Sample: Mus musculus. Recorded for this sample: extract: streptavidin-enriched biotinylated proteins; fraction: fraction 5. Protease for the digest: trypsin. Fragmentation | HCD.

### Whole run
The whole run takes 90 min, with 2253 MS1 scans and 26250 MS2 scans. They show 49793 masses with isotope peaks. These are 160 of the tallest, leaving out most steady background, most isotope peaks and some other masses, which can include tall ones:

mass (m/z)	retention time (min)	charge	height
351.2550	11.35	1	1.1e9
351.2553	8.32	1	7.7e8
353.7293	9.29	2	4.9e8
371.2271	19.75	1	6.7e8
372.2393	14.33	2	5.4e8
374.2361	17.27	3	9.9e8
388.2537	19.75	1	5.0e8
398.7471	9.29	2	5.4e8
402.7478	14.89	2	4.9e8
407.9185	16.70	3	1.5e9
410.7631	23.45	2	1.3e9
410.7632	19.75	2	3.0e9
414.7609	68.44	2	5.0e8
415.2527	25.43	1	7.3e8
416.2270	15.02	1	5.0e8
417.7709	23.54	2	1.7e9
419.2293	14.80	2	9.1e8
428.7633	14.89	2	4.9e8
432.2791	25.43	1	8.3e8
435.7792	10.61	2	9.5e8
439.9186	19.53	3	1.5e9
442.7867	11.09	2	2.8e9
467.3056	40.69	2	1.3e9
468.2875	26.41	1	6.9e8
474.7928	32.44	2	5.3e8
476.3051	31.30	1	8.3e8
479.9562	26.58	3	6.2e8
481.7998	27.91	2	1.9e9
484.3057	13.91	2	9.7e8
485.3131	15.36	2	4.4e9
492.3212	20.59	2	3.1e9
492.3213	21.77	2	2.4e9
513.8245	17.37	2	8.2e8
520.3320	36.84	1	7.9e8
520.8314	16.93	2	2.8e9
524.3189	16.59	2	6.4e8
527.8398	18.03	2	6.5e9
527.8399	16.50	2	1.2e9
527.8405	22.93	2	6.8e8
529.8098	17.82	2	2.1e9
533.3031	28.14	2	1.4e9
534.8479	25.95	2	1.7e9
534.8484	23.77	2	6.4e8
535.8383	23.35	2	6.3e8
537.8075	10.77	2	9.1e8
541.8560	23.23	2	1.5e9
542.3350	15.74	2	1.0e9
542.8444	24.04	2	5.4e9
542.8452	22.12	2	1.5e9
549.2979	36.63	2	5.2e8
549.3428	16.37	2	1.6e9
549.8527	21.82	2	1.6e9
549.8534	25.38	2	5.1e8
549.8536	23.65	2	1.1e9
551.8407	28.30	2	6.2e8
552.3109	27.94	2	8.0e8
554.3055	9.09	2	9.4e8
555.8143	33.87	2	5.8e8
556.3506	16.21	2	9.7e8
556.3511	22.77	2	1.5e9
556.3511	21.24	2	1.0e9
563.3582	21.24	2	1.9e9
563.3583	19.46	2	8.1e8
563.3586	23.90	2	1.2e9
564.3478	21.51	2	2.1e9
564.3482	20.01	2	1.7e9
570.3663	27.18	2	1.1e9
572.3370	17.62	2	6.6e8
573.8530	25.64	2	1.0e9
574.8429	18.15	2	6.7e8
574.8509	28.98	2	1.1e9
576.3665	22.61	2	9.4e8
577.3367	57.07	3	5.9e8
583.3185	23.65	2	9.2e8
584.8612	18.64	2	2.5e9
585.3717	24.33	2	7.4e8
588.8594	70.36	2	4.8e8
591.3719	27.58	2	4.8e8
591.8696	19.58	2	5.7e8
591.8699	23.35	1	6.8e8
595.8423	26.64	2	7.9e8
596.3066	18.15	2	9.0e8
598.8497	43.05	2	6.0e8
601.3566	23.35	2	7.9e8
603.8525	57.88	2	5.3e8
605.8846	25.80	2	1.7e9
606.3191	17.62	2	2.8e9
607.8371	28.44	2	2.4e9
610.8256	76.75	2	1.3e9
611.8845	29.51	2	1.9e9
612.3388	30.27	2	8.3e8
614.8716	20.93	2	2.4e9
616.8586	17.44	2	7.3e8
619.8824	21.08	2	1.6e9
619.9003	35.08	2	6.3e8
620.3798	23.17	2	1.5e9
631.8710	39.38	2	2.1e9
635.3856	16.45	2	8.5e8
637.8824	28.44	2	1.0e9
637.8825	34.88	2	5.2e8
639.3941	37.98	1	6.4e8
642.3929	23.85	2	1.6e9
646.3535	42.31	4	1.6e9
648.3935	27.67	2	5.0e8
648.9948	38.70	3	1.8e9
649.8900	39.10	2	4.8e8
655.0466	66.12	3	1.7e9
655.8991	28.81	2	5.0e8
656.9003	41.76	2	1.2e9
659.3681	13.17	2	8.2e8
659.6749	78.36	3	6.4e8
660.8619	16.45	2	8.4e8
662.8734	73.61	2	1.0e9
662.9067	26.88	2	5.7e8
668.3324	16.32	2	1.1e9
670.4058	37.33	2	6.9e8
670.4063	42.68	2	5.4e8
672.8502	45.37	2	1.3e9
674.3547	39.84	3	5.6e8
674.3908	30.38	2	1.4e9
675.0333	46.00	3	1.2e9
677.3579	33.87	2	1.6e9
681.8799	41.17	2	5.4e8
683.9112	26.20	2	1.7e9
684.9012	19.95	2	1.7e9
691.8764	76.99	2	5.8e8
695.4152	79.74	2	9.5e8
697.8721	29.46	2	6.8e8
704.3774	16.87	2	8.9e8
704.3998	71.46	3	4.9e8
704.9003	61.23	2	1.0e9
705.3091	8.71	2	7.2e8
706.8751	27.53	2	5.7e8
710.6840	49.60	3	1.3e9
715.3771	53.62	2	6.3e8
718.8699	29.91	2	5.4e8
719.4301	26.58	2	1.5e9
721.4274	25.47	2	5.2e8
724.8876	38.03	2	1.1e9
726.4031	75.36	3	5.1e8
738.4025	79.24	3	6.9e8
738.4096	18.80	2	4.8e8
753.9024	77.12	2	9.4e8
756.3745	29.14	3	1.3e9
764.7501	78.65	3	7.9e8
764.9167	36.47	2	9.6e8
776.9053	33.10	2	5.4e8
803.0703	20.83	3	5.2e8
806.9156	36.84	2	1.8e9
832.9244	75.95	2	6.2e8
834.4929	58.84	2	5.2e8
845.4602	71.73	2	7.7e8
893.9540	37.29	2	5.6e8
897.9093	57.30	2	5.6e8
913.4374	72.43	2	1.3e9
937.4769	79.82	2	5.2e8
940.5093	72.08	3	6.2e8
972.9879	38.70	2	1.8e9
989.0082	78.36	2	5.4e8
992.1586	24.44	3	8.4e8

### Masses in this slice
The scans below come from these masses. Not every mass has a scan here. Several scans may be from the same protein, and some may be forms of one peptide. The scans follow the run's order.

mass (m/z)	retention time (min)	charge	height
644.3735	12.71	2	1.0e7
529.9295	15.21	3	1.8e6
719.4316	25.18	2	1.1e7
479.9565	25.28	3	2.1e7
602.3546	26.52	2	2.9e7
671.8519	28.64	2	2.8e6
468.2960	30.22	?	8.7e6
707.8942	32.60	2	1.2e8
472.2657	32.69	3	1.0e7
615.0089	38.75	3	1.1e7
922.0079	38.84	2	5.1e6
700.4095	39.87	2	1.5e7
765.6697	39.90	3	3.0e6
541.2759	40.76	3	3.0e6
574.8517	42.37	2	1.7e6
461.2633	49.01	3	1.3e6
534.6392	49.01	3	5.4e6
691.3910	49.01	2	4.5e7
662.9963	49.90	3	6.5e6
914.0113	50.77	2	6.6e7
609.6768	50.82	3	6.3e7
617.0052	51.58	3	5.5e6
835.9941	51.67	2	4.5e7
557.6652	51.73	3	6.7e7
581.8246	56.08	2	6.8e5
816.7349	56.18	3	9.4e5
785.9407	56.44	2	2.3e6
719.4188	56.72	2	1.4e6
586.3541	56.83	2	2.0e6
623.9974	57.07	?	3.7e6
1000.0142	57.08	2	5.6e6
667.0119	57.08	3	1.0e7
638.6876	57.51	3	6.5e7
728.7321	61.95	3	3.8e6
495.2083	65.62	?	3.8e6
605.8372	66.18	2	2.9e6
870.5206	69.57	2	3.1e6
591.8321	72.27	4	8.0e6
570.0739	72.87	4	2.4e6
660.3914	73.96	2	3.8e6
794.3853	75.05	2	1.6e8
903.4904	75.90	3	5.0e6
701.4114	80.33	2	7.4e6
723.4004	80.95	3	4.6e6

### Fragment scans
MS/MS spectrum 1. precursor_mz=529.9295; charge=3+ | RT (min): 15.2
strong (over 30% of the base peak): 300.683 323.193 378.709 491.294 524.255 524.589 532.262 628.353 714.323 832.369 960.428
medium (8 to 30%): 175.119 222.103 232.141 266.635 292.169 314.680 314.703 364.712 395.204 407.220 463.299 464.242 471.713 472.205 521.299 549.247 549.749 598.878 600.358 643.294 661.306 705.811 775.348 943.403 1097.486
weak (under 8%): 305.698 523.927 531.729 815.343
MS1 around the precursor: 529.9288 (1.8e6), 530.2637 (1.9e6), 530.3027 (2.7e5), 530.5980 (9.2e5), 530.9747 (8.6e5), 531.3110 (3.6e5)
Identified fragments: {"175.119": "y1+ +R", "232.141": "y2+ +G", "395.204": "y3+ +Y", "532.262": "y4+ +H", "266.635": "y4++", "661.306": "y5+ +E", "775.348": "y6+ +N", "832.369": "y7+ +G", "960.428": "y8+ +Q", "1097.486": "y9+ +H", "549.247": "y9++", "491.294": "b1+ +(+304.21)-W", "628.353": "b2+ +H", "314.680": "b2++", "378.709": "b3++ +Q", "407.220": "b4++ +G", "464.242": "b5++ +N", "643.294": "y5-H2O+", "815.343": "y7-NH3+", "943.403": "y8-NH3+", "471.713": "y8-H2O++", "472.205": "y8-NH3++", "463.299": "a1+", "600.358": "a2+", "523.927": "p-H2O+++", "524.255": "p-NH3+++", "524.589": "p-NH3+++ isotope", "549.749": "y9++ isotope"}
Suggested sequence: (+304.21)-WHQGNEHYGR
Certainty: 99%
Protein: Ryanodine receptor 2 (Ryr2, E9Q401)

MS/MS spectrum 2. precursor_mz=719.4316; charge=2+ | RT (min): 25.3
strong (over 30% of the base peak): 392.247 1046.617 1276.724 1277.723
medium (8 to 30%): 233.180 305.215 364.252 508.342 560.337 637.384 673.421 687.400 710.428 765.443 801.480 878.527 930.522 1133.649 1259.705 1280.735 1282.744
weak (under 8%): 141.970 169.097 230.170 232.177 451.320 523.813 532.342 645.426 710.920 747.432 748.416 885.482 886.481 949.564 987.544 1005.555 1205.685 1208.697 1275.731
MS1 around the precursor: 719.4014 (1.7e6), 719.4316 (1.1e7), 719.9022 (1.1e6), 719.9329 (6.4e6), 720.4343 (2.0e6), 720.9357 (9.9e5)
Identified fragments: {"451.320": "y1+ +K(+304.21)", "508.342": "y2+ +G", "637.384": "y3+ +E", "765.443": "y4+ +Q", "878.527": "y5+ +I", "949.564": "y6+ +A", "1046.617": "y7+ +P", "523.813": "y7++", "392.247": "b1+ +(+304.21)-S", "560.337": "b3+ +PA", "673.421": "b4+ +I", "801.480": "b5+ +Q", "930.522": "b6+ +E", "987.544": "b7+ +G", "747.432": "y4-H2O+", "748.416": "y4-NH3+", "364.252": "a1+", "532.342": "a3+", "645.426": "a4+", "710.428": "p-H2O++", "710.920": "p-NH3++", "169.097": "int. PA", "305.215": "intact tag"}
Suggested sequence: (+304.21)-SPAIQEGK(+304.21)
Certainty: 99%
Protein: Brefeldin A-inhibited guanine nucleotide-exchange protein 3 (Arfgef3, Q3UGY8)

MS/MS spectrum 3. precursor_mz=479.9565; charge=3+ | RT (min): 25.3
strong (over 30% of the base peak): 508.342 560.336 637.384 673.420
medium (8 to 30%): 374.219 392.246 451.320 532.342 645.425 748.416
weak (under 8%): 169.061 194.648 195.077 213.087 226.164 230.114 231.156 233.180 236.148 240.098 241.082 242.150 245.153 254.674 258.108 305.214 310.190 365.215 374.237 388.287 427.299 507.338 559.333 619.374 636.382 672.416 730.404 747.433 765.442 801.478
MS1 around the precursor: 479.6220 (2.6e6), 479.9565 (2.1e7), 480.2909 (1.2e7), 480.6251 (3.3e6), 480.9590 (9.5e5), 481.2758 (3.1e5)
The same neutral mass as scan 2, at another charge and at about the same time. Recurring here: scan 2's b1+, b3+, b4+, b5+, y1+, y2+, y3+ and y4+.
Identified fragments: {"451.320": "y1+ +K(+304.21)", "226.164": "y1++", "508.342": "y2+ +G", "254.674": "y2++", "637.384": "y3+ +E", "765.442": "y4+ +Q", "392.246": "b1+ +(+304.21)-S", "560.336": "b3+ +PA", "673.420": "b4+ +I", "801.478": "b5+ +Q", "619.374": "y3-H2O+", "310.190": "y3-H2O++", "747.433": "y4-H2O+", "748.416": "y4-NH3+", "374.219": "y4-H2O++", "532.342": "a3+", "645.425": "a4+", "230.114": "int. QE-CO", "240.098": "int. QE-H2O", "242.150": "int. IQ", "258.108": "int. QE", "305.214": "intact tag"}
Suggested sequence: (+304.21)-SPAIQEGK(+304.21)
Certainty: 99%
Protein: Brefeldin A-inhibited guanine nucleotide-exchange protein 3 (Arfgef3, Q3UGY8)

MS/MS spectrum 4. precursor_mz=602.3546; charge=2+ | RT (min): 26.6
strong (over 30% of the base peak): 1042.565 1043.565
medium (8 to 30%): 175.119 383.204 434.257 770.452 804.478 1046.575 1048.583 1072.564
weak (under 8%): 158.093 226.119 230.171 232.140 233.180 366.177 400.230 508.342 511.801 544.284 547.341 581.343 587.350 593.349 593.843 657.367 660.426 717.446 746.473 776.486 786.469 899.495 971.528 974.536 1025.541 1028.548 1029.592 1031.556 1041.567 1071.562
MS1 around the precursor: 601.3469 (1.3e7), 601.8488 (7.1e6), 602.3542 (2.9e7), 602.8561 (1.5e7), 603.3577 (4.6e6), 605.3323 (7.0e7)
Identified fragments: {"175.119": "y1+ +R", "400.230": "y3+ +PQ", "544.284": "y5+ +GS", "657.367": "y6+ +L", "770.452": "y7+ +I", "434.257": "b1+ +(+304.21)-E", "547.341": "b2+ +I", "660.426": "b3+ +L", "717.446": "b4+ +G", "804.478": "b5+ +S", "1029.592": "b7+ +PQ", "158.093": "y1-NH3+", "383.204": "y3-NH3+", "786.469": "b5-H2O+", "776.486": "a5+", "593.349": "p-H2O++", "593.843": "p-NH3++"}
Suggested sequence: (+304.21)-EILGSPQR
Certainty: 99%
Protein: Brefeldin A-inhibited guanine nucleotide-exchange protein 3 (Arfgef3, Q3UGY8)

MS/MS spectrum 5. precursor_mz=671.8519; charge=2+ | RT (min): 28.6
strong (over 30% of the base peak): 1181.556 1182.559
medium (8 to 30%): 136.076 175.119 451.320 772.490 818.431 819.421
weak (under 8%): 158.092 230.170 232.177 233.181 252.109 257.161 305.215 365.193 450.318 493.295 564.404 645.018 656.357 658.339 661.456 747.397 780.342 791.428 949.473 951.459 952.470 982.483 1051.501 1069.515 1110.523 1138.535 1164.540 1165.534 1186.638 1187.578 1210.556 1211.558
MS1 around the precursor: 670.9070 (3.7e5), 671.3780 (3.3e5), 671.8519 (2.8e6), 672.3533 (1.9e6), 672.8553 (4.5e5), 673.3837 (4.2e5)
Identified fragments: {"175.119": "y1+ +R", "951.459": "y7+", "493.295": "b2+ +(+304.21)-ST", "656.357": "b3+ +Y", "819.421": "b4+ +Y", "982.483": "b5+ +Y", "1069.515": "b6+ +S", "158.092": "y1-NH3+", "257.161": "y2-NH3+", "1051.501": "b6-H2O+", "791.428": "a4+", "136.076": "imm Y", "305.215": "intact tag", "952.470": "y7+ isotope"}
Suggested sequence: (+304.21)-STYYYSVR
Certainty: 99%
Protein: Ryanodine receptor 2 (Ryr2, E9Q401)

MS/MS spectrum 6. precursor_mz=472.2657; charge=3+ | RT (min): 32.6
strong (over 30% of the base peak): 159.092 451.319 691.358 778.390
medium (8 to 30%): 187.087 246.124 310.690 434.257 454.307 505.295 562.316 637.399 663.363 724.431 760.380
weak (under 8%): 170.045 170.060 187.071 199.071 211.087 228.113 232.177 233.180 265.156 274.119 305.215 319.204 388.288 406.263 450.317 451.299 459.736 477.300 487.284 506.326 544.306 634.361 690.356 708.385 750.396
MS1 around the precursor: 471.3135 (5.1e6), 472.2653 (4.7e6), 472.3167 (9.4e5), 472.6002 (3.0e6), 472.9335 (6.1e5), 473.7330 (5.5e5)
Identified fragments: {"451.319": "y1+ +K(+304.21)", "637.399": "y2+ +W", "319.204": "y2++", "724.431": "y3+ +S", "434.257": "b1+ +(+304.21)-E", "505.295": "b2+ +A", "562.316": "b3+ +G", "691.358": "b4+ +E", "778.390": "b5+ +S", "310.690": "y2-NH3++", "487.284": "b2-H2O+", "544.306": "b3-H2O+", "760.380": "b5-H2O+", "406.263": "a1+", "477.300": "a2+", "663.363": "a4+", "750.396": "a5+", "187.071": "int. GE", "246.124": "int. SW-CO", "274.119": "int. SW", "159.092": "imm W", "305.215": "intact tag"}
Suggested sequence: (+304.21)-EAGESWK(+304.21)
Certainty: 99%
Protein: Ryanodine receptor 2 (Ryr2, E9Q401)

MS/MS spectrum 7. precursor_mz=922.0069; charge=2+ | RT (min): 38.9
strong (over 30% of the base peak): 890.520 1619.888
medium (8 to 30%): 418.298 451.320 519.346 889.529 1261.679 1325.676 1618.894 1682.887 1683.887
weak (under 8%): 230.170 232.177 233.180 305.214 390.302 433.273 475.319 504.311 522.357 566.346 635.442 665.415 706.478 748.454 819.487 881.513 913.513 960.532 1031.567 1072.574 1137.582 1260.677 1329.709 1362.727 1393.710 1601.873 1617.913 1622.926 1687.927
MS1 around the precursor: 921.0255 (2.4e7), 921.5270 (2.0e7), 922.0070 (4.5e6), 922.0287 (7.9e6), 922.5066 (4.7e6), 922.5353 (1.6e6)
Identified fragments: {"451.320": "y1+ +K(+304.21)", "566.346": "y2+ +D", "665.415": "y3+ +V", "418.298": "b1+ +(+304.21)-L", "519.346": "b2+ +T", "960.532": "b6+", "1031.567": "b7+ +A", "748.454": "y4-CH4SO+", "819.487": "y5-CH4SO+", "1260.677": "y9-CH4SO+", "390.302": "a1+", "305.214": "intact tag"}
Suggested sequence: (+304.21)-LTPSQEAM(+15.99)VDK(+304.21)
Certainty: 99%
Protein: Ryanodine receptor 2 (Ryr2, E9Q401)

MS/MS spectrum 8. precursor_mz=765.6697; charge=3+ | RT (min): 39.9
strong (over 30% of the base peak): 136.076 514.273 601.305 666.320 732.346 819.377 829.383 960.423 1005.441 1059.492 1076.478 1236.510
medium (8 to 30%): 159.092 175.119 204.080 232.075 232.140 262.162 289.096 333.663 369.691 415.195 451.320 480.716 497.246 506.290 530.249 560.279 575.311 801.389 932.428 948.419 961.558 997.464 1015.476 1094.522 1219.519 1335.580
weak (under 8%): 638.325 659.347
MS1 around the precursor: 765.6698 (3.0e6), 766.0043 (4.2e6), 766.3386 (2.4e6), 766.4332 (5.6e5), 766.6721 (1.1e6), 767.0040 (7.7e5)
Identified fragments: {"175.119": "y1+ +R", "232.140": "y2+ +G", "514.273": "y5+ +PGQ", "601.305": "y6+ +S", "732.346": "y7+ +M", "819.377": "y8+ +S", "948.419": "y9+ +E", "1005.441": "y10+ +G", "1076.478": "y11+ +A", "1236.510": "y12+ +C(+57.02)", "1335.580": "y13+ +V", "506.290": "b2+ +(+304.21)-SN", "666.320": "b3+ +C(+57.02)", "829.383": "b4+ +Y", "960.423": "b5+ +M", "1059.492": "b6+ +V", "1219.519": "b7+ +C(+57.02)", "497.246": "y5-NH3+", "638.325": "a3+", "801.389": "a4+", "932.428": "a5+", "204.080": "int. C(+57.02)A-CO", "232.075": "int. C(+57.02)A", "289.096": "int. C(+57.02)AG", "136.076": "imm Y"}
Suggested sequence: (+304.21)-SNC(+57.02)YMVC(+57.02)AGESMSPGQGR
Certainty: 99%
Protein: Ryanodine receptor 2 (Ryr2, E9Q401)

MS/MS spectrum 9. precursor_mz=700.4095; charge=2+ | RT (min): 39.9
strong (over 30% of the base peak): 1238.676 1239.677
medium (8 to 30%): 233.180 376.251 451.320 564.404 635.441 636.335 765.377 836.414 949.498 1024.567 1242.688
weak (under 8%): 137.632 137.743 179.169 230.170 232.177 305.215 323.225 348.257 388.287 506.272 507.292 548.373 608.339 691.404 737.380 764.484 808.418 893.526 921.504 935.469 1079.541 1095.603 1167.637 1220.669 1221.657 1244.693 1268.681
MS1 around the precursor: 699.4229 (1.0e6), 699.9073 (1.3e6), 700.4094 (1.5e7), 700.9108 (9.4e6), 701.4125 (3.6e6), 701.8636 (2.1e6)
Identified fragments: {"451.320": "y1+ +K(+304.21)", "564.404": "y2+ +I", "635.441": "y3+ +A", "764.484": "y4+ +E", "893.526": "y5+ +E", "1024.567": "y6+ +M", "376.251": "b1+ +(+304.21)-A", "507.292": "b2+ +M", "636.335": "b3+ +E", "765.377": "b4+ +E", "836.414": "b5+ +A", "949.498": "b6+ +I", "348.257": "a1+", "608.339": "a3+", "737.380": "a4+", "808.418": "a5+", "921.504": "a6+", "691.404": "p-H2O++", "305.215": "intact tag"}
Suggested sequence: (+304.21)-AMEEAIK(+304.21)
Certainty: 99%
Protein: Ryanodine receptor 2 (Ryr2, E9Q401)

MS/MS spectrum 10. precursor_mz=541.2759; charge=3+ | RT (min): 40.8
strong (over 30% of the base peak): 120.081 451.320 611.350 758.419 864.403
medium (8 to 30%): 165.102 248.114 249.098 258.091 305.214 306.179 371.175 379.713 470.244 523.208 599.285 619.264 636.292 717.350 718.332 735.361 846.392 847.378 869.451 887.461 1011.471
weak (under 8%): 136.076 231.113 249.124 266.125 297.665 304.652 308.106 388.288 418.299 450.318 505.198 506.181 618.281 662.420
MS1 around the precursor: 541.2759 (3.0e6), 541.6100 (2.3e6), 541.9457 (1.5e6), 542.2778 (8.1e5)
Identified fragments: {"451.320": "y1+ +K(+304.21)", "611.350": "y2+ +C(+57.02)", "306.179": "y2++", "758.419": "y3+ +F", "379.713": "y3++", "887.461": "y4+ +E", "266.125": "b2+ +QH", "523.208": "b4+ +PC(+57.02)", "636.292": "b5+ +L", "735.361": "b6+ +V", "864.403": "b7+ +E", "1011.471": "b8+ +F", "297.665": "y2-NH3++", "869.451": "y4-H2O+", "248.114": "b2-H2O+", "249.098": "b2-NH3+", "505.198": "b4-H2O+", "506.181": "b4-NH3+", "618.281": "b5-H2O+", "619.264": "b5-NH3+", "717.350": "b6-H2O+", "718.332": "b6-NH3+", "846.392": "b7-H2O+", "847.378": "b7-NH3+", "258.091": "int. PC(+57.02)", "308.106": "int. FC(+57.02)", "371.175": "int. PC(+57.02)L", "470.244": "int. PC(+57.02)LV", "599.285": "int. PC(+57.02)LVE", "120.081": "imm F", "305.214": "intact tag"}
Suggested sequence: QHPC(+57.02)LVEFC(+57.02)K(+304.21)
Certainty: 99%
Protein: Ryanodine receptor 2 (Ryr2, E9Q401)

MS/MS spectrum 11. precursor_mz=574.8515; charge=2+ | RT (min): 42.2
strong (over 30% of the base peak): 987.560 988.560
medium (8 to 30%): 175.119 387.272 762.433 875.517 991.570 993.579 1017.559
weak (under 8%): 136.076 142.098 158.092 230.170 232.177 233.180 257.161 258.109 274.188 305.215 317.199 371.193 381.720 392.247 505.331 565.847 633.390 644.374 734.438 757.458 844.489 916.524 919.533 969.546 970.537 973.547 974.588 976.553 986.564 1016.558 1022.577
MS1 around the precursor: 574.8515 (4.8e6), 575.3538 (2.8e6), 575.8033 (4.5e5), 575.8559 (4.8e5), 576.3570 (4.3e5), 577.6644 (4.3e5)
Identified fragments: {"175.119": "y1+ +R", "274.188": "y2+ +V", "387.272": "y3+ +L", "644.374": "y5+ +QE", "757.458": "y6+ +I", "392.247": "b1+ +(+304.21)-S", "505.331": "b2+ +I", "633.390": "b3+ +Q", "762.433": "b4+ +E", "875.517": "b5+ +L", "974.588": "b6+ +V", "158.092": "y1-NH3+", "257.161": "y2-NH3+", "734.438": "a4+", "565.847": "p-H2O++", "371.193": "int. IQE", "305.215": "intact tag"}
Suggested sequence: (+304.21)-SIQELVR
Certainty: 99%
Protein: Brefeldin A-inhibited guanine nucleotide-exchange protein 3 (Arfgef3, Q3UGY8)

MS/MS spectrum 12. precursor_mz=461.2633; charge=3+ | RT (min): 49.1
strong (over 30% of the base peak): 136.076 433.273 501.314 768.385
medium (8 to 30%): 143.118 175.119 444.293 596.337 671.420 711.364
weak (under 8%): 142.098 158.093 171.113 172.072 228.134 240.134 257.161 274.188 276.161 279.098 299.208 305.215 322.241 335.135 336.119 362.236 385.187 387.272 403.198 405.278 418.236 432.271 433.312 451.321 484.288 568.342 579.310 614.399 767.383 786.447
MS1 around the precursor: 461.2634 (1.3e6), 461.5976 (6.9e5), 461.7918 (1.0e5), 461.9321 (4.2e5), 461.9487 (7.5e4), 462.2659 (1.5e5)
Identified fragments: {"175.119": "y1+ +R", "274.188": "y2+ +V", "387.272": "y3+ +L", "444.293": "y4+ +G", "501.314": "y5+ +G", "614.399": "y6+ +I", "671.420": "y7+ +G", "786.447": "y8+ +D", "433.273": "b1+ +(+304.21)-Q", "596.337": "b2+ +Y", "711.364": "b3+ +D", "768.385": "b4+ +G", "158.093": "y1-NH3+", "257.161": "y2-NH3+", "484.288": "y5-NH3+", "579.310": "b2-NH3+", "405.278": "a1+", "568.342": "a2+", "143.118": "int. GI-CO", "171.113": "int. GI", "228.134": "int. GIG", "279.098": "int. YD", "336.119": "int. YDG", "136.076": "imm Y", "305.215": "intact tag"}
Suggested sequence: (+304.21)-QYDGIGGLVR
Certainty: 99%
Protein: Ryanodine receptor 2 (Ryr2, E9Q401)

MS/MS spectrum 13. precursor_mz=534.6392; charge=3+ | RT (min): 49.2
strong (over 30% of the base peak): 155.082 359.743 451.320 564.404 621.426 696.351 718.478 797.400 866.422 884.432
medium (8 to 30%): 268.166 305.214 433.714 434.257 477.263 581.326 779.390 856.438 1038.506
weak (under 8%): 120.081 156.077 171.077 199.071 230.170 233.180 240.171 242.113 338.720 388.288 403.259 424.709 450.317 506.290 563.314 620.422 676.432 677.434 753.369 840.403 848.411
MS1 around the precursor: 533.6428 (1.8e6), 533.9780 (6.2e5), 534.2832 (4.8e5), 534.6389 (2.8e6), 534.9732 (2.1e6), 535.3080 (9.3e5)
Identified fragments: {"451.320": "y1+ +K(+304.21)", "564.404": "y2+ +L", "621.426": "y3+ +G", "718.478": "y4+ +P", "359.743": "y4++", "403.259": "y5++ +S", "434.257": "b1+ +(+304.21)-E", "581.326": "b2+ +F", "696.351": "b3+ +D", "797.400": "b4+ +T", "884.432": "b5+ +S", "1038.506": "b7+ +PG", "563.314": "b2-H2O+", "779.390": "b4-H2O+", "866.422": "b5-H2O+", "856.438": "a5+", "155.082": "int. PG", "242.113": "int. SPG", "268.166": "int. PGL", "120.081": "imm F", "305.214": "intact tag"}
Suggested sequence: (+304.21)-EFDTSPGLK(+304.21)
Certainty: 99%
Protein: Brefeldin A-inhibited guanine nucleotide-exchange protein 3 (Arfgef3, Q3UGY8)

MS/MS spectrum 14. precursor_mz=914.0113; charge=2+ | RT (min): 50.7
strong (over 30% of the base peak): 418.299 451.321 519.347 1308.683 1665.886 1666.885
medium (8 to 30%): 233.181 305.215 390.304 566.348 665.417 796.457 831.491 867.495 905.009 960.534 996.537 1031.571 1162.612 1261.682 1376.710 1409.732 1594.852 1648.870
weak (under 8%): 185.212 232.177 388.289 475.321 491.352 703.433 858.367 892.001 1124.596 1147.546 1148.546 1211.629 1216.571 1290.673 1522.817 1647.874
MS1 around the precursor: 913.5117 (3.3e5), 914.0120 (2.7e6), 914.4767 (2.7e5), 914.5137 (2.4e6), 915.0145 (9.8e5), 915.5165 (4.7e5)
Compared with scan 7, this peptide measures about 15.99 Da lighter. Shared peaks include that scan's b1+, b2+, b6+, b7+, y1+, y2+ and y3+.
Identified fragments: {"451.321": "y1+ +K(+304.21)", "566.348": "y2+ +D", "665.417": "y3+ +V", "796.457": "y4+ +M", "867.495": "y5+ +A", "996.537": "y6+ +E", "1124.596": "y7+ +Q", "1211.629": "y8+ +S", "1308.683": "y9+ +P", "1409.732": "y10+ +T", "418.299": "b1+ +(+304.21)-L", "519.347": "b2+ +T", "703.433": "b4+ +PS", "831.491": "b5+ +Q", "960.534": "b6+ +E", "1031.571": "b7+ +A", "1162.612": "b8+ +M", "1261.682": "b9+ +V", "1376.710": "b10+ +D", "1290.673": "y9-H2O+", "390.304": "a1+", "491.352": "a2+", "905.009": "p-H2O++", "305.215": "intact tag"}
Suggested sequence: (+304.21)-LTPSQEAMVDK(+304.21)
Certainty: 99%
Protein: Ryanodine receptor 2 (Ryr2, E9Q401)

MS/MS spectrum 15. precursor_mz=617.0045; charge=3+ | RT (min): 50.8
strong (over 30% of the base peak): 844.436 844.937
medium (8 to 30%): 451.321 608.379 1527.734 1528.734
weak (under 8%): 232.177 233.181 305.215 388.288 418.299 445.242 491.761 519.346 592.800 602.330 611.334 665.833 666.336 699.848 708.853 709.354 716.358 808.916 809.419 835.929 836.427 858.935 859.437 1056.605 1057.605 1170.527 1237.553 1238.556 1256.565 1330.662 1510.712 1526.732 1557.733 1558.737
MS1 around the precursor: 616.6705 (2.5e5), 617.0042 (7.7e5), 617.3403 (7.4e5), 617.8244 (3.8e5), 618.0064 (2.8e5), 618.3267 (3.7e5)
Identified fragments: {"451.321": "y1+ +K(+304.21)", "1330.662": "y9+", "665.833": "y9++", "716.358": "y10++ +T", "418.299": "b1+ +(+304.21)-L", "519.346": "b2+ +T", "611.334": "p-NH3+++", "305.215": "intact tag", "666.336": "y9++ isotope"}
Suggested sequence: (+304.21)-LTPSQEAMVDK(+304.21) + a sodium ion in place of a proton (+21.982 Da) (site open)
Certainty: 40%
Protein: Ryanodine receptor 2 (Ryr2, E9Q401), if the peptide is right

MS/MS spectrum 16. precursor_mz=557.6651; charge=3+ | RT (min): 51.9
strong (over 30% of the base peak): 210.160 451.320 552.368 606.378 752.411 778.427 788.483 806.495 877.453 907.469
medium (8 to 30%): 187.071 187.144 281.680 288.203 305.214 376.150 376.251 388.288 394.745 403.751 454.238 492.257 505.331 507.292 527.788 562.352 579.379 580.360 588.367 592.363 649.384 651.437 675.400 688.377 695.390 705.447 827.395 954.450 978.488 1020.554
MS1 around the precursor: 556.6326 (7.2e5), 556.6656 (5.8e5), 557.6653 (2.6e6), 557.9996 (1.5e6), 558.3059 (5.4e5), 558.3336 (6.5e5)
Identified fragments: {"451.320": "y1+ +K(+304.21)", "580.360": "y2+ +E", "695.390": "y3+ +D", "752.411": "y4+ +G", "505.331": "b2+ +(+304.21)-TV", "606.378": "b3+ +T", "705.447": "b4+ +V", "806.495": "b5+ +T", "562.352": "y2-H2O+", "281.680": "y2-H2O++", "588.367": "b3-H2O+", "788.483": "b5-H2O+", "305.214": "intact tag"}
Suggested sequence: (+304.21)-TVTVTLGDEK(+304.21)
Certainty: 99%
Protein: Ryanodine receptor 2 (Ryr2, E9Q401)

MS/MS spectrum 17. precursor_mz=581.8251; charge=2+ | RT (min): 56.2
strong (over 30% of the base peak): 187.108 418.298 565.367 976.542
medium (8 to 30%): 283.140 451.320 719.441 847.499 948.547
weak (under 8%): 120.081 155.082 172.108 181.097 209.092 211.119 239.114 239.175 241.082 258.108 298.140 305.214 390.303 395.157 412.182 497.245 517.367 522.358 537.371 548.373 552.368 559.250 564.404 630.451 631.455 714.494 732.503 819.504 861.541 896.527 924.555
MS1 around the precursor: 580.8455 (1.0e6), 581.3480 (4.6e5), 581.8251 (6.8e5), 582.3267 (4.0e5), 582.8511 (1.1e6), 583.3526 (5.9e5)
Identified fragments: {"187.108": "y2+ +PA", "418.298": "b1+ +(+304.21)-I", "565.367": "b2+ +F", "719.441": "b4+ +PG", "847.499": "b5+ +Q", "976.542": "b6+ +E", "298.140": "y3-H2O+", "390.303": "a1+", "537.371": "a2+", "819.504": "a5+", "948.547": "a6+", "155.082": "int. PG", "258.108": "int. QE", "283.140": "int. PGQ", "412.182": "int. PGQE", "120.081": "imm F", "305.214": "intact tag"}
Suggested sequence: (+304.21)-IFPGQEPA
Certainty: 95%
Protein: Ryanodine receptor 2 (Ryr2, E9Q401)

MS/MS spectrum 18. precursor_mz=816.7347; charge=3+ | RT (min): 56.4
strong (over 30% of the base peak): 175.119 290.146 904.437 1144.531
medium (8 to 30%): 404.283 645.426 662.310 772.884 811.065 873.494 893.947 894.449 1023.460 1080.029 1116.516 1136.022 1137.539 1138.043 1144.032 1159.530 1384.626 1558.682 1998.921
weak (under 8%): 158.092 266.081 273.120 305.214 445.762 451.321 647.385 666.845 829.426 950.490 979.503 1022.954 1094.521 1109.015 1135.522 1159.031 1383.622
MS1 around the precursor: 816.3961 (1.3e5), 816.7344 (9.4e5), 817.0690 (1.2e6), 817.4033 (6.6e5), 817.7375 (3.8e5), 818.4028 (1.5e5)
Identified fragments: {"175.119": "y1+ +R", "290.146": "y2+ +D", "662.310": "y6+", "904.437": "y8+ +LE", "1116.516": "y10+ +PD", "1558.682": "y14+", "1022.954": "y18++", "404.283": "b1+ +(+304.21)-V", "647.385": "b3+ +GW", "445.762": "b5++ +SR", "666.845": "b9++", "772.884": "b11++ +PD", "829.426": "b12++ +L", "893.947": "b13++ +E", "950.490": "b14++ +L", "1080.029": "b17++ +GSD", "1137.539": "b18++ +D", "158.092": "y1-NH3+", "273.120": "y2-NH3+", "873.494": "b5-NH3+", "811.065": "p-NH3+++", "305.214": "intact tag", "894.449": "b13++ isotope", "1023.460": "y18++ isotope", "1138.043": "b18++ isotope"}
Suggested sequence: (+304.21)-VGWSRPGC(+57.02)QPDLELGSDDR
Certainty: 99%
Protein: Ryanodine receptor 2 (Ryr2, E9Q401)

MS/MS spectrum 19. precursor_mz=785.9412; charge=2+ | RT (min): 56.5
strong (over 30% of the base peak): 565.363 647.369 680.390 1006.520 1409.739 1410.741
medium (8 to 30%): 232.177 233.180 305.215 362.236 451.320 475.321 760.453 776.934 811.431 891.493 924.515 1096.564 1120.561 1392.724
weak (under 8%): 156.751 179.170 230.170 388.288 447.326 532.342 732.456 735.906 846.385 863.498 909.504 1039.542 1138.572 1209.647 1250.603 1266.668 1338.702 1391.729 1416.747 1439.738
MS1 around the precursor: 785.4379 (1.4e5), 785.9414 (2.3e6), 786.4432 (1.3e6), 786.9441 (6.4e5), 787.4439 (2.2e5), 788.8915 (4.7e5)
Identified fragments: {"451.320": "y1+ +K(+304.21)", "565.363": "y2+ +N", "680.390": "y3+ +N(+0.98)", "811.431": "y4+ +M", "924.515": "y5+ +I", "1039.542": "y6+ +D", "1096.564": "y7+ +G", "1209.647": "y8+ +L", "362.236": "b1+ +(+304.21)-G", "475.321": "b2+ +L", "532.342": "b3+ +G", "647.369": "b4+ +D", "760.453": "b5+ +I", "891.493": "b6+ +M", "1006.520": "b7+ +N(+0.98)", "1120.561": "b8+ +N", "447.326": "a2+", "732.456": "a5+", "863.498": "a6+", "776.934": "p-H2O++", "305.215": "intact tag"}
Suggested sequence: (+304.21)-GLGDIMN(+0.98)NK(+304.21)
Certainty: 99%
Protein: Ryanodine receptor 2 (Ryr2, E9Q401) (or a close relative)

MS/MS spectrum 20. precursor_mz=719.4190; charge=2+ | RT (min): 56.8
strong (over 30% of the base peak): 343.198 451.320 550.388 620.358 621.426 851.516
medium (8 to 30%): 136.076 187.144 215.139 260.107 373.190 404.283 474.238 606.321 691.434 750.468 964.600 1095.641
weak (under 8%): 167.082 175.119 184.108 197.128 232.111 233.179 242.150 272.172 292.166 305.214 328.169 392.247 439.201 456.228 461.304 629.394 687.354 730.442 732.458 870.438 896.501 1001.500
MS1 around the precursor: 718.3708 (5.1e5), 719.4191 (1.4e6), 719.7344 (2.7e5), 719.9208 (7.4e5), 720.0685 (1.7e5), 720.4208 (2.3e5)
Identified fragments: {"451.320": "y1+ +K(+304.21)", "550.388": "y2+ +V", "621.426": "y3+ +A", "750.468": "y4+ +E", "851.516": "y5+ +T", "964.600": "y6+ +L", "1095.641": "y7+ +M", "215.139": "b2+ +TI", "343.198": "b3+ +Q", "474.238": "b4+ +M", "732.458": "y4-H2O+", "197.128": "b2-H2O+", "456.228": "b4-H2O+", "870.438": "b8-H2O+", "187.144": "a2+", "232.111": "int. QM-CO", "242.150": "int. IQ", "260.107": "int. QM", "373.190": "int. IQM", "305.214": "intact tag"}
Suggested sequence: TIQMLTEAVK(+304.21)
Certainty: 99%
Protein: Ryanodine receptor 2 (Ryr2, E9Q401)

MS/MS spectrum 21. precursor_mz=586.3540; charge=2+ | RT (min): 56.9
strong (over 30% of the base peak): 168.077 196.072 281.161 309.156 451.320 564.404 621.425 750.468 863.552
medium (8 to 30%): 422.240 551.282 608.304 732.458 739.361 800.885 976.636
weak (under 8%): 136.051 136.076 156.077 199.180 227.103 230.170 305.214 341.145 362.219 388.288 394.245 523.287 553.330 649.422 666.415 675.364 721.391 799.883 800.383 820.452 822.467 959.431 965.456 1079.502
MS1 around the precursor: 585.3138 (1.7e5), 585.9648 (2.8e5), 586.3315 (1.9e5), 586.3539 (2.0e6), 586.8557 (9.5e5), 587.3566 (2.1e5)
Identified fragments: {"451.320": "y1+ +K(+304.21)", "564.404": "y2+ +L", "621.425": "y3+ +G", "227.103": "b2+ +(+42.01)-PS", "551.282": "b5+ +QVP", "608.304": "b6+ +G", "721.391": "b7+ +L", "523.287": "a5+", "305.214": "intact tag"}
Suggested sequence: (+42.01)-PSQVPGLK(+304.21)
Certainty: 45%
Protein: Predicted gene, 38119 (Gm38119, A0A0A6YX29), if the peptide is right

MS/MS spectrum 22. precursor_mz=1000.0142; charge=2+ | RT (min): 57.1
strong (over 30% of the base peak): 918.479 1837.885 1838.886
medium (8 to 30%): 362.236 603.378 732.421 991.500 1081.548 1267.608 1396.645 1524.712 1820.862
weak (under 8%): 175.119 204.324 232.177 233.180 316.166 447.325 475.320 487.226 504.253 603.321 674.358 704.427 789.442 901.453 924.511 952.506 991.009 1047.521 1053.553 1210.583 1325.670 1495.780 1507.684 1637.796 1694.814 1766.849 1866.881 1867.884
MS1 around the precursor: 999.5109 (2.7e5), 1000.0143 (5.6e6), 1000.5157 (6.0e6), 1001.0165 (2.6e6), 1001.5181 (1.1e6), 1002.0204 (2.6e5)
Identified fragments: {"175.119": "y1+ +R", "504.253": "y4+ +NTN", "603.321": "y5+ +V", "674.358": "y6+ +A", "918.479": "y8+ +PF", "1047.521": "y9+ +E", "1210.583": "y10+ +Y", "1267.608": "y11+ +G", "1396.645": "y12+ +E", "1524.712": "y13+ +Q", "1637.796": "y14+ +L", "362.236": "b1+ +(+304.21)-G", "475.320": "b2+ +L", "603.378": "b3+ +Q", "732.421": "b4+ +E", "789.442": "b5+ +G", "952.506": "b6+ +Y", "1081.548": "b7+ +E", "1325.670": "b9+ +PF", "1495.780": "b11+ +AV", "487.226": "y4-NH3+", "901.453": "y8-NH3+", "1507.684": "y13-NH3+", "447.325": "a2+", "704.427": "a4+", "924.511": "a6+", "1053.553": "a7+", "991.009": "p-H2O++", "991.500": "p-NH3++", "316.166": "int. PFA"}
Suggested sequence: (+304.21)-GLQEGYEPFAVNTNR
Certainty: 99%
Protein: Ryanodine receptor 2 (Ryr2, E9Q401)

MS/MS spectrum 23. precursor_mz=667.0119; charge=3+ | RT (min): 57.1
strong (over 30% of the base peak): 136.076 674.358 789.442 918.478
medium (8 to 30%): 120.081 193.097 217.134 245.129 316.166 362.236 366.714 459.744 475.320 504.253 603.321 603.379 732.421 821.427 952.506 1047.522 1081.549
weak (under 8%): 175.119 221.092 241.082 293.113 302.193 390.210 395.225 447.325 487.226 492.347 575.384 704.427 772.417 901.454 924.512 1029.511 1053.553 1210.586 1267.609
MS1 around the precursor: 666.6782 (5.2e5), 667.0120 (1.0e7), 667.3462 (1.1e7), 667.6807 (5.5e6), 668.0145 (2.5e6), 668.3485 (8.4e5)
The same neutral mass as scan 22, at another charge and at about the same time. Recurring here: scan 22's y1+, y4+, y5+, y6+, y8+, y9+, y10+ and y11+.
Identified fragments: {"175.119": "y1+ +R", "390.210": "y3+ +TN", "504.253": "y4+ +N", "603.321": "y5+ +V", "674.358": "y6+ +A", "821.427": "y7+ +F", "918.478": "y8+ +P", "459.744": "y8++", "1047.522": "y9+ +E", "1210.586": "y10+ +Y", "1267.609": "y11+ +G", "362.236": "b1+ +(+304.21)-G", "475.320": "b2+ +L", "603.379": "b3+ +Q", "732.421": "b4+ +E", "789.442": "b5+ +G", "952.506": "b6+ +Y", "1081.549": "b7+ +E", "487.226": "y4-NH3+", "901.454": "y8-NH3+", "1029.511": "y9-H2O+", "772.417": "b5-NH3+", "447.325": "a2+", "575.384": "a3+", "704.427": "a4+", "924.512": "a6+", "1053.553": "a7+", "193.097": "int. GY-CO", "217.134": "int. PF-CO", "221.092": "int. GY", "245.129": "int. PF", "293.113": "int. YE", "316.166": "int. PFA", "120.081": "imm F", "136.076": "imm Y"}
Suggested sequence: (+304.21)-GLQEGYEPFAVNTNR
Certainty: 99%
Protein: Ryanodine receptor 2 (Ryr2, E9Q401)

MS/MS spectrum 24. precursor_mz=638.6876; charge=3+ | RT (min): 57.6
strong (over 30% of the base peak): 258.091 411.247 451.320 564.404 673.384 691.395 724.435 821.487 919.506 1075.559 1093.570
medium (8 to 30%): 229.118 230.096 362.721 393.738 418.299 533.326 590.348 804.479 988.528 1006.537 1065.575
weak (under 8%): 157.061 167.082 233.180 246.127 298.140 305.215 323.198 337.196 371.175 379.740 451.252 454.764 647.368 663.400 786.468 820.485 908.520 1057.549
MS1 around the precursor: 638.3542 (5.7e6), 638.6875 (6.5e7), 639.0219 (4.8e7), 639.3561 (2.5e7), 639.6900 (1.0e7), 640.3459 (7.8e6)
Identified fragments: {"451.320": "y1+ +K(+304.21)", "564.404": "y2+ +L", "724.435": "y3+ +C(+57.02)", "362.721": "y3++", "821.487": "y4+ +P", "411.247": "y4++", "908.520": "y5+ +S", "454.764": "y5++", "418.299": "b1+ +(+304.21)-I", "533.326": "b2+ +D", "590.348": "b3+ +G", "691.395": "b4+ +T", "804.479": "b5+ +I", "919.506": "b6+ +D", "1006.537": "b7+ +S", "1093.570": "b8+ +S", "673.384": "b4-H2O+", "786.468": "b5-H2O+", "988.528": "b7-H2O+", "1075.559": "b8-H2O+", "663.400": "a4+", "1065.575": "a8+", "229.118": "int. ID", "230.096": "int. PC(+57.02)-CO", "258.091": "int. PC(+57.02)", "371.175": "int. PC(+57.02)L", "305.215": "intact tag"}
Suggested sequence: (+304.21)-IDGTIDSSPC(+57.02)LK(+304.21)
Certainty: 99%
Protein: Ryanodine receptor 2 (Ryr2, E9Q401)

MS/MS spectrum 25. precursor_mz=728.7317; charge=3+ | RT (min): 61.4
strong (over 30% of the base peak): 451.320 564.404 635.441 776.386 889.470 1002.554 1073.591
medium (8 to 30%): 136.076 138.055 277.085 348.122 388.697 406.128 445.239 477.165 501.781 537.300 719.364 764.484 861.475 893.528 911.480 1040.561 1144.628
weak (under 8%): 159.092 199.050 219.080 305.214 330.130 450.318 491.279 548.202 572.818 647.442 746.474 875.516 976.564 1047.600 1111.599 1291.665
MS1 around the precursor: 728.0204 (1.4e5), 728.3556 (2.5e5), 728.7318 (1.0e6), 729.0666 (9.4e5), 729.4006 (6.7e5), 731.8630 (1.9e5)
Compared with scan 9, the neutral mass is about 784.37 Da heavier. Shared peaks include that scan's y1+, y2+, y3+, y4+ and y5+. Moved by the same mass: scan 9's b2+ to 1291.665 (b11+ here).
Identified fragments: {"451.320": "y1+ +K(+304.21)", "564.404": "y2+ +I", "635.441": "y3+ +A", "764.484": "y4+ +E", "893.528": "y5+ +E", "1040.561": "y6+ +M(+15.99)", "1111.599": "y7+ +A", "491.279": "b2+ +(+304.21)-GE", "719.364": "b5+ +GGN", "776.386": "b6+ +G", "889.470": "b7+ +L", "1002.554": "b8+ +L", "1073.591": "b9+ +A", "1144.628": "b10+ +A", "1291.665": "b11+ +M(+15.99)", "746.474": "y4-H2O+", "875.516": "y5-H2O+", "976.564": "y6-CH4SO+", "1047.600": "y7-CH4SO+", "861.475": "a7+", "219.080": "int. AM(+15.99)", "277.085": "int. M(+15.99)E", "330.130": "int. EEA", "348.122": "int. AM(+15.99)E", "406.128": "int. M(+15.99)EE", "477.165": "int. AM(+15.99)EE", "305.214": "intact tag"}
Suggested sequence: (+304.21)-GEGGNGLLAAM(+15.99)EEAIK(+304.21)
Certainty: 99%
Protein: Ryanodine receptor 2 (Ryr2, E9Q401)

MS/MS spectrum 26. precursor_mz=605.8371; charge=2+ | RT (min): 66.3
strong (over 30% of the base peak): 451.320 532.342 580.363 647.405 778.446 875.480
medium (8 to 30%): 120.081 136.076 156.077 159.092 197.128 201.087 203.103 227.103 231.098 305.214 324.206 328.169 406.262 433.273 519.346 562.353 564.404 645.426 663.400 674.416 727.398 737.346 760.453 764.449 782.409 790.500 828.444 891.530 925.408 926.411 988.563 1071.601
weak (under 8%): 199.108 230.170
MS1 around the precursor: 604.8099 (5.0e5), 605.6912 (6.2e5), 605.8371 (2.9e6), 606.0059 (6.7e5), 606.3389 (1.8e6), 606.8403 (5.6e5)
Identified fragments: {"406.262": "b1+ +(+304.21)-T", "519.346": "b2+ +I", "647.405": "b3+ +Q", "778.446": "b4+ +M", "891.530": "b5+ +L", "201.087": "y2-H2O+", "305.214": "intact tag"}
Suggested sequence: (+304.21)-TIQMLTEA
Certainty: 95%
Protein: Ryanodine receptor 2 (Ryr2, E9Q401)

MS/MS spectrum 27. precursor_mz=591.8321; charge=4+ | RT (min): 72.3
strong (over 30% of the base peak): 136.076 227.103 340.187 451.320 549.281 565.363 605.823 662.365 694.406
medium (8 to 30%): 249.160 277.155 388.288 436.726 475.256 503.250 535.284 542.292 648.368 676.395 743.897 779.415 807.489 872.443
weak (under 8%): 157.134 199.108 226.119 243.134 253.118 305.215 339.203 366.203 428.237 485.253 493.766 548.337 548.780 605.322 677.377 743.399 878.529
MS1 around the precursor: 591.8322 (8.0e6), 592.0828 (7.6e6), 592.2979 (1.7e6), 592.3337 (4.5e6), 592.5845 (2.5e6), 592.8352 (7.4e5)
Identified fragments: {"451.320": "y1+ +K(+304.21)", "565.363": "y2+ +N", "694.406": "y3+ +E", "807.489": "y4+ +I", "878.529": "y5+ +A", "743.399": "b4+", "872.443": "b5+ +E", "436.726": "b5++", "485.253": "b6++ +P", "549.281": "b7++ +Q", "605.823": "b8++ +L", "662.365": "b9++ +L", "743.897": "b10++ +Y", "779.415": "b11++ +A", "548.337": "y2-NH3+", "676.395": "y3-H2O+", "677.377": "y3-NH3+", "199.108": "int. EP-CO", "226.119": "int. PQ", "227.103": "int. EP", "243.134": "int. IE", "249.160": "int. LY-CO", "277.155": "int. LY", "339.203": "int. PQL", "136.076": "imm Y", "305.215": "intact tag"}
Suggested sequence: (+304.21)-SHVDEPQLLYAIENK(+304.21)
Certainty: 99%
Protein: Ryanodine receptor 2 (Ryr2, E9Q401)

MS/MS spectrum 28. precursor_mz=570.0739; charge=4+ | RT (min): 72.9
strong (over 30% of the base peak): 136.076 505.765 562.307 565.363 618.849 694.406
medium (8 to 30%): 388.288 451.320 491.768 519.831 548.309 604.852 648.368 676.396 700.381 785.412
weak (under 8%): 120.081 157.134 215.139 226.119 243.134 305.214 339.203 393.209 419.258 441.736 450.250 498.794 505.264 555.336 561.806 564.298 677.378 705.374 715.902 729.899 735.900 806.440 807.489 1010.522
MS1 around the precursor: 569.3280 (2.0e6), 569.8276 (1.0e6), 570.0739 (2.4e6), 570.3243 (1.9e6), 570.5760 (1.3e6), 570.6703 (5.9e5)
Relative to scan 27, this peptide measures about 87.03 Da lighter. The peaks in common include that scan's y1+, y2+, y3+ and y4+. Shifted by that mass, divided by the ion's charge: scan 27's b5+ to 785.412 (b4+ here), b5++ to 393.209 (b4++ here), b6++ to 441.736 (b5++ here), b7++ to 505.765 (b6++ here), b8++ to 562.307 (b7++ here).
Identified fragments: {"451.320": "y1+ +K(+304.21)", "565.363": "y2+ +N", "694.406": "y3+ +E", "807.489": "y4+ +I", "785.412": "b4+", "393.209": "b4++", "441.736": "b5++ +P", "1010.522": "b6+ +Q", "505.765": "b6++", "562.307": "b7++ +L", "618.849": "b8++ +L", "700.381": "b9++ +Y", "735.900": "b10++ +A", "676.396": "y3-H2O+", "677.378": "y3-NH3+", "215.139": "int. IE-CO", "226.119": "int. PQ", "243.134": "int. IE", "339.203": "int. PQL", "136.076": "imm Y", "305.214": "intact tag"}
Suggested sequence: (+304.21)-HVDEPQLLYAIENK(+304.21)
Certainty: 99%
Protein: Ryanodine receptor 2 (Ryr2, E9Q401)

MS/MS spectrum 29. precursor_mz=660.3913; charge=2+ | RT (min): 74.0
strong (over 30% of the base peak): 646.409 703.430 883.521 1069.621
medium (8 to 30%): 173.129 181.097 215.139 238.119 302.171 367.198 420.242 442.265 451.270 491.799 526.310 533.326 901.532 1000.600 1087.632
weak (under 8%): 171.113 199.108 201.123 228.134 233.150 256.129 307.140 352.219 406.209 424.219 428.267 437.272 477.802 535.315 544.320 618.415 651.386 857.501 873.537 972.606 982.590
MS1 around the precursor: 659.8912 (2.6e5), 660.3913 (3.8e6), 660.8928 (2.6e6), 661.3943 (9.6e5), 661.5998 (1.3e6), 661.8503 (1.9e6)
Identified fragments: {"233.150": "y2+ +LT", "420.242": "b1+ +(+304.21)-D", "533.326": "b2+ +L", "646.409": "b3+ +L", "703.430": "b4+ +G", "901.532": "b6+ +PT", "1000.600": "b7+ +V", "1087.632": "b8+ +S", "215.139": "y2-H2O+", "302.171": "y3-H2O+", "883.521": "b6-H2O+", "982.590": "b7-H2O+", "1069.621": "b8-H2O+", "618.415": "a3+", "873.537": "a6+", "972.606": "a7+", "651.386": "p-H2O++", "171.113": "int. LG", "173.129": "int. TV-CO", "181.097": "int. PT-H2O", "199.108": "int. PT", "201.123": "int. TV", "238.119": "int. GPT-H2O", "256.129": "int. GPT"}
Suggested sequence: (+304.21)-DLLGPTVSLT
Certainty: 99%
Protein: Ryanodine receptor 2 (Ryr2, E9Q401)

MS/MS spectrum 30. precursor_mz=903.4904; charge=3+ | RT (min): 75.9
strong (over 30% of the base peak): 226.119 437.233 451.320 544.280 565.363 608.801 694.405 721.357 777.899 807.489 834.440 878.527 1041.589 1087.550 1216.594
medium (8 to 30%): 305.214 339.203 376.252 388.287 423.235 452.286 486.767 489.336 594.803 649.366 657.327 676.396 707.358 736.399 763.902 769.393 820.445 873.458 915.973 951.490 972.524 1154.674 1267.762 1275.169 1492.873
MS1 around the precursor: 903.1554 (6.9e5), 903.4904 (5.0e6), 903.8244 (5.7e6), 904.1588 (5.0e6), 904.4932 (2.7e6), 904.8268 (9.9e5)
Against scan 27, this peptide measures about 344.15 Da heavier. Shared peaks include scan 27's y1+, y2+, y3+, y4+ and y5+. Shifted by that mass, divided by the ion's charge: scan 27's b4+ to 1087.550 (b7+ here), b5+ to 1216.594 (b8+ here), b5++ to 608.801 (b8++ here), b6++ to 657.327 (b9++ here), b7++ to 721.357 (b10++ here).
Identified fragments: {"451.320": "y1+ +K(+304.21)", "565.363": "y2+ +N", "694.405": "y3+ +E", "807.489": "y4+ +I", "878.527": "y5+ +A", "1041.589": "y6+ +Y", "1154.674": "y7+ +L", "1267.762": "y8+ +L", "1492.873": "y10+ +PQ", "376.252": "b1+ +(+304.21)-A", "489.336": "b2+ +L", "649.366": "b3+ +C(+57.02)", "736.399": "b4+ +S", "873.458": "b5+ +H", "437.233": "b5++", "972.524": "b6+ +V", "486.767": "b6++", "1087.550": "b7+ +D", "544.280": "b7++", "1216.594": "b8+ +E", "608.801": "b8++", "657.327": "b9++ +P", "721.357": "b10++ +Q", "777.899": "b11++ +L", "834.440": "b12++ +L", "915.973": "b13++ +Y", "951.490": "b14++ +A", "676.396": "y3-H2O+", "769.393": "b11-NH3++", "226.119": "int. PQ", "339.203": "int. PQL", "452.286": "int. PQLL", "305.214": "intact tag"}
Suggested sequence: (+304.21)-ALC(+57.02)SHVDEPQLLYAIENK(+304.21)
Certainty: 99%
Protein: Ryanodine receptor 2 (Ryr2, E9Q401)

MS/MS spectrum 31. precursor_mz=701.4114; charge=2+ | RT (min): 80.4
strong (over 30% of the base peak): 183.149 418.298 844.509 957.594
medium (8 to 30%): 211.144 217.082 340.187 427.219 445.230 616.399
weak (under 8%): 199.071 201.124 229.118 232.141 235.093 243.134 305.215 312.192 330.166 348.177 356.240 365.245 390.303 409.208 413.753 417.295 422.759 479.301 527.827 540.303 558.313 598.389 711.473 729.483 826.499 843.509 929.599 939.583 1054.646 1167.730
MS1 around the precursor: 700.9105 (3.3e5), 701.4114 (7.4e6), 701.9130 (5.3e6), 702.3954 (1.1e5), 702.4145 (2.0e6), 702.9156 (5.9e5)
Identified fragments: {"235.093": "y2+ +ES", "348.177": "y3+ +I", "445.230": "y4+ +P", "558.313": "y5+ +L", "418.298": "b1+ +(+304.21)-L", "616.399": "b3+ +PT", "729.483": "b4+ +I", "844.509": "b5+ +D", "957.594": "b6+ +L", "1054.646": "b7+ +P", "1167.730": "b8+ +I", "217.082": "y2-H2O+", "330.166": "y3-H2O+", "427.219": "y4-H2O+", "540.303": "y5-H2O+", "598.389": "b3-H2O+", "711.473": "b4-H2O+", "826.499": "b5-H2O+", "939.583": "b6-H2O+", "390.303": "a1+", "929.599": "a6+", "183.149": "int. LP-CO", "201.124": "int. ID-CO", "211.144": "int. LP", "229.118": "int. ID", "243.134": "int. IE", "312.192": "int. PTI", "340.187": "int. PIE", "305.215": "intact tag"}
Suggested sequence: (+304.21)-LPTIDLPIES
Certainty: 99%
Protein: Ryanodine receptor 2 (Ryr2, E9Q401)

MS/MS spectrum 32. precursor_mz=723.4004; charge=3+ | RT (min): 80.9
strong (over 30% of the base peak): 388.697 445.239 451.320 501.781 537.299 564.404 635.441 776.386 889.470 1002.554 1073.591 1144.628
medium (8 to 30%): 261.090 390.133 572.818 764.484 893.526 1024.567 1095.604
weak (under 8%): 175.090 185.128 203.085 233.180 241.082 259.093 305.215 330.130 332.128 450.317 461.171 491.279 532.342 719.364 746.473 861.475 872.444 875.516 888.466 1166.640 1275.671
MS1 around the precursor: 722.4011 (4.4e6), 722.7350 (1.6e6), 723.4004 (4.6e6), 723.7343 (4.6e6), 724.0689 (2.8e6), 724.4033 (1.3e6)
Relative to scan 25, this peptide measures about 15.99 Da lighter. Recurring here: scan 25's b8+, b9+, b10+, y1+, y2+, y3+, y4+ and y5+. Shifted by that mass: scan 25's b11+ to 1275.671, y6+ to 1024.567, y7+ to 1095.604.
Identified fragments: {"451.320": "y1+ +K(+304.21)", "564.404": "y2+ +I", "635.441": "y3+ +A", "764.484": "y4+ +E", "893.526": "y5+ +E", "1024.567": "y6+ +M", "1095.604": "y7+ +A", "1166.640": "y8+ +A", "491.279": "b2+ +(+304.21)-GE", "719.364": "b5+ +GGN", "776.386": "b6+ +G", "889.470": "b7+ +L", "1002.554": "b8+ +L", "1073.591": "b9+ +A", "1144.628": "b10+ +A", "1275.671": "b11+ +M", "746.473": "y4-H2O+", "875.516": "y5-H2O+", "872.444": "b7-NH3+", "861.475": "a7+", "175.090": "int. AM-CO", "185.128": "int. LA", "203.085": "int. AM", "241.082": "int. EE-H2O", "259.093": "int. EE", "261.090": "int. ME", "330.130": "int. EEA", "332.128": "int. AME", "390.133": "int. MEE", "461.171": "int. AMEE", "305.215": "intact tag"}
Suggested sequence: (+304.21)-GEGGNGLLAAMEEAIK(+304.21)
Certainty: 99%
Protein: Ryanodine receptor 2 (Ryr2, E9Q401)

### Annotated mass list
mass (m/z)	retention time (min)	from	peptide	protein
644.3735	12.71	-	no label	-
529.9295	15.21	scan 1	(+304.21)-WHQGNEHYGR	Ryr2
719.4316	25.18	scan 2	(+304.21)-SPAIQEGK(+304.21)	Arfgef3
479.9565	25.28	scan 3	(+304.21)-SPAIQEGK(+304.21)	Arfgef3
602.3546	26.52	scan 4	(+304.21)-EILGSPQR	Arfgef3
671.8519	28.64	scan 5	(+304.21)-STYYYSVR	Ryr2
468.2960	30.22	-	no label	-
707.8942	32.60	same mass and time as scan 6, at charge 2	(+304.21)-EAGESWK(+304.21)	Ryr2
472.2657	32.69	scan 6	(+304.21)-EAGESWK(+304.21)	Ryr2
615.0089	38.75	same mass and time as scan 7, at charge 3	(+304.21)-LTPSQEAM(+15.99)VDK(+304.21)	Ryr2
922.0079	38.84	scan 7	(+304.21)-LTPSQEAM(+15.99)VDK(+304.21)	Ryr2
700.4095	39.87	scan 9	(+304.21)-AMEEAIK(+304.21)	Ryr2
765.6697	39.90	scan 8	(+304.21)-SNC(+57.02)YMVC(+57.02)AGESMSPGQGR	Ryr2
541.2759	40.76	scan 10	QHPC(+57.02)LVEFC(+57.02)K(+304.21)	Ryr2
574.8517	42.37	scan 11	(+304.21)-SIQELVR	Arfgef3
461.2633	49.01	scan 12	(+304.21)-QYDGIGGLVR	Ryr2
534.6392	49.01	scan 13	(+304.21)-EFDTSPGLK(+304.21)	Arfgef3
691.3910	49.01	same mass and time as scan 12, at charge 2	(+304.21)-QYDGIGGLVR	Ryr2
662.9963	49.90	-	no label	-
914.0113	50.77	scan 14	(+304.21)-LTPSQEAMVDK(+304.21)	Ryr2
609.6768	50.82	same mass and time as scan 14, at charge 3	(+304.21)-LTPSQEAMVDK(+304.21)	Ryr2
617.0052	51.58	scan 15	(+304.21)-LTPSQEAMVDK(+304.21) plus a sodium ion in place of a proton (+21.982 Da), site not determined (only a guess)	Ryr2, if the peptide is right
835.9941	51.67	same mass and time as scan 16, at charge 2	(+304.21)-TVTVTLGDEK(+304.21)	Ryr2
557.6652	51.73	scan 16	(+304.21)-TVTVTLGDEK(+304.21)	Ryr2
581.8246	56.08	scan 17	(+304.21)-IFPGQEPA	Ryr2
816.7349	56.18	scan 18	(+304.21)-VGWSRPGC(+57.02)QPDLELGSDDR	Ryr2
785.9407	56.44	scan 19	(+304.21)-GLGDIMN(+0.98)NK(+304.21)	Ryr2 (or a close relative)
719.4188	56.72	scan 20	TIQMLTEAVK(+304.21)	Ryr2
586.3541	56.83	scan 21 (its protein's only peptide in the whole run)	(+42.01)-PSQVPGLK(+304.21) (only a guess)	Predicted gene, 38119 (A0A0A6YX29), if the peptide is right (rests on one peptide)
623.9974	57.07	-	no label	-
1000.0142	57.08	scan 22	(+304.21)-GLQEGYEPFAVNTNR	Ryr2
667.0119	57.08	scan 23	(+304.21)-GLQEGYEPFAVNTNR	Ryr2
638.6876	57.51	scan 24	(+304.21)-IDGTIDSSPC(+57.02)LK(+304.21)	Ryr2
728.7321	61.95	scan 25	(+304.21)-GEGGNGLLAAM(+15.99)EEAIK(+304.21)	Ryr2
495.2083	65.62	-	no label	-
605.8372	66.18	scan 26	(+304.21)-TIQMLTEA	Ryr2
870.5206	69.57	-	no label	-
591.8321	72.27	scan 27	(+304.21)-SHVDEPQLLYAIENK(+304.21)	Ryr2
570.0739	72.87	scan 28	(+304.21)-HVDEPQLLYAIENK(+304.21)	Ryr2
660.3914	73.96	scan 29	(+304.21)-DLLGPTVSLT	Ryr2
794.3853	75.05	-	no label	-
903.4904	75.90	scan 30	(+304.21)-ALC(+57.02)SHVDEPQLLYAIENK(+304.21)	Ryr2
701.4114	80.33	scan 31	(+304.21)-LPTIDLPIES	Ryr2
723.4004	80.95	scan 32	(+304.21)-GEGGNGLLAAMEEAIK(+304.21)	Ryr2

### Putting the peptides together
- Scans 1, 5, 6, 7, 8, 9, 10, 12, 14, 16, 17, 18, 19, 20, 22, 23, 24, 25, 26, 27, 28, 29, 30, 31 and 32: 22 peptides of Ryanodine receptor 2 (Ryr2, E9Q401). These scans cover residues 442-451, 521-527, 849-858, 914-923, 988-998, 1115-1133, 1145-1154, 1231-1245, 1273-1284, 1424-1439, 1464-1473, 1483-1500, 1676-1693, 1792-1801, 2090-2099, 2144-2152 and 2336-2351 of its 4966 residues. 1 of the peptides could also come from a close relative. Scan 15 may belong here too.
- Scans 2, 3, 4, 11 and 13: 4 peptides of Brefeldin A-inhibited guanine nucleotide-exchange protein 3 (Arfgef3, Q3UGY8). These scans cover residues 368-375, 534-541, 1079-1085 and 1778-1786 of its 2170 residues.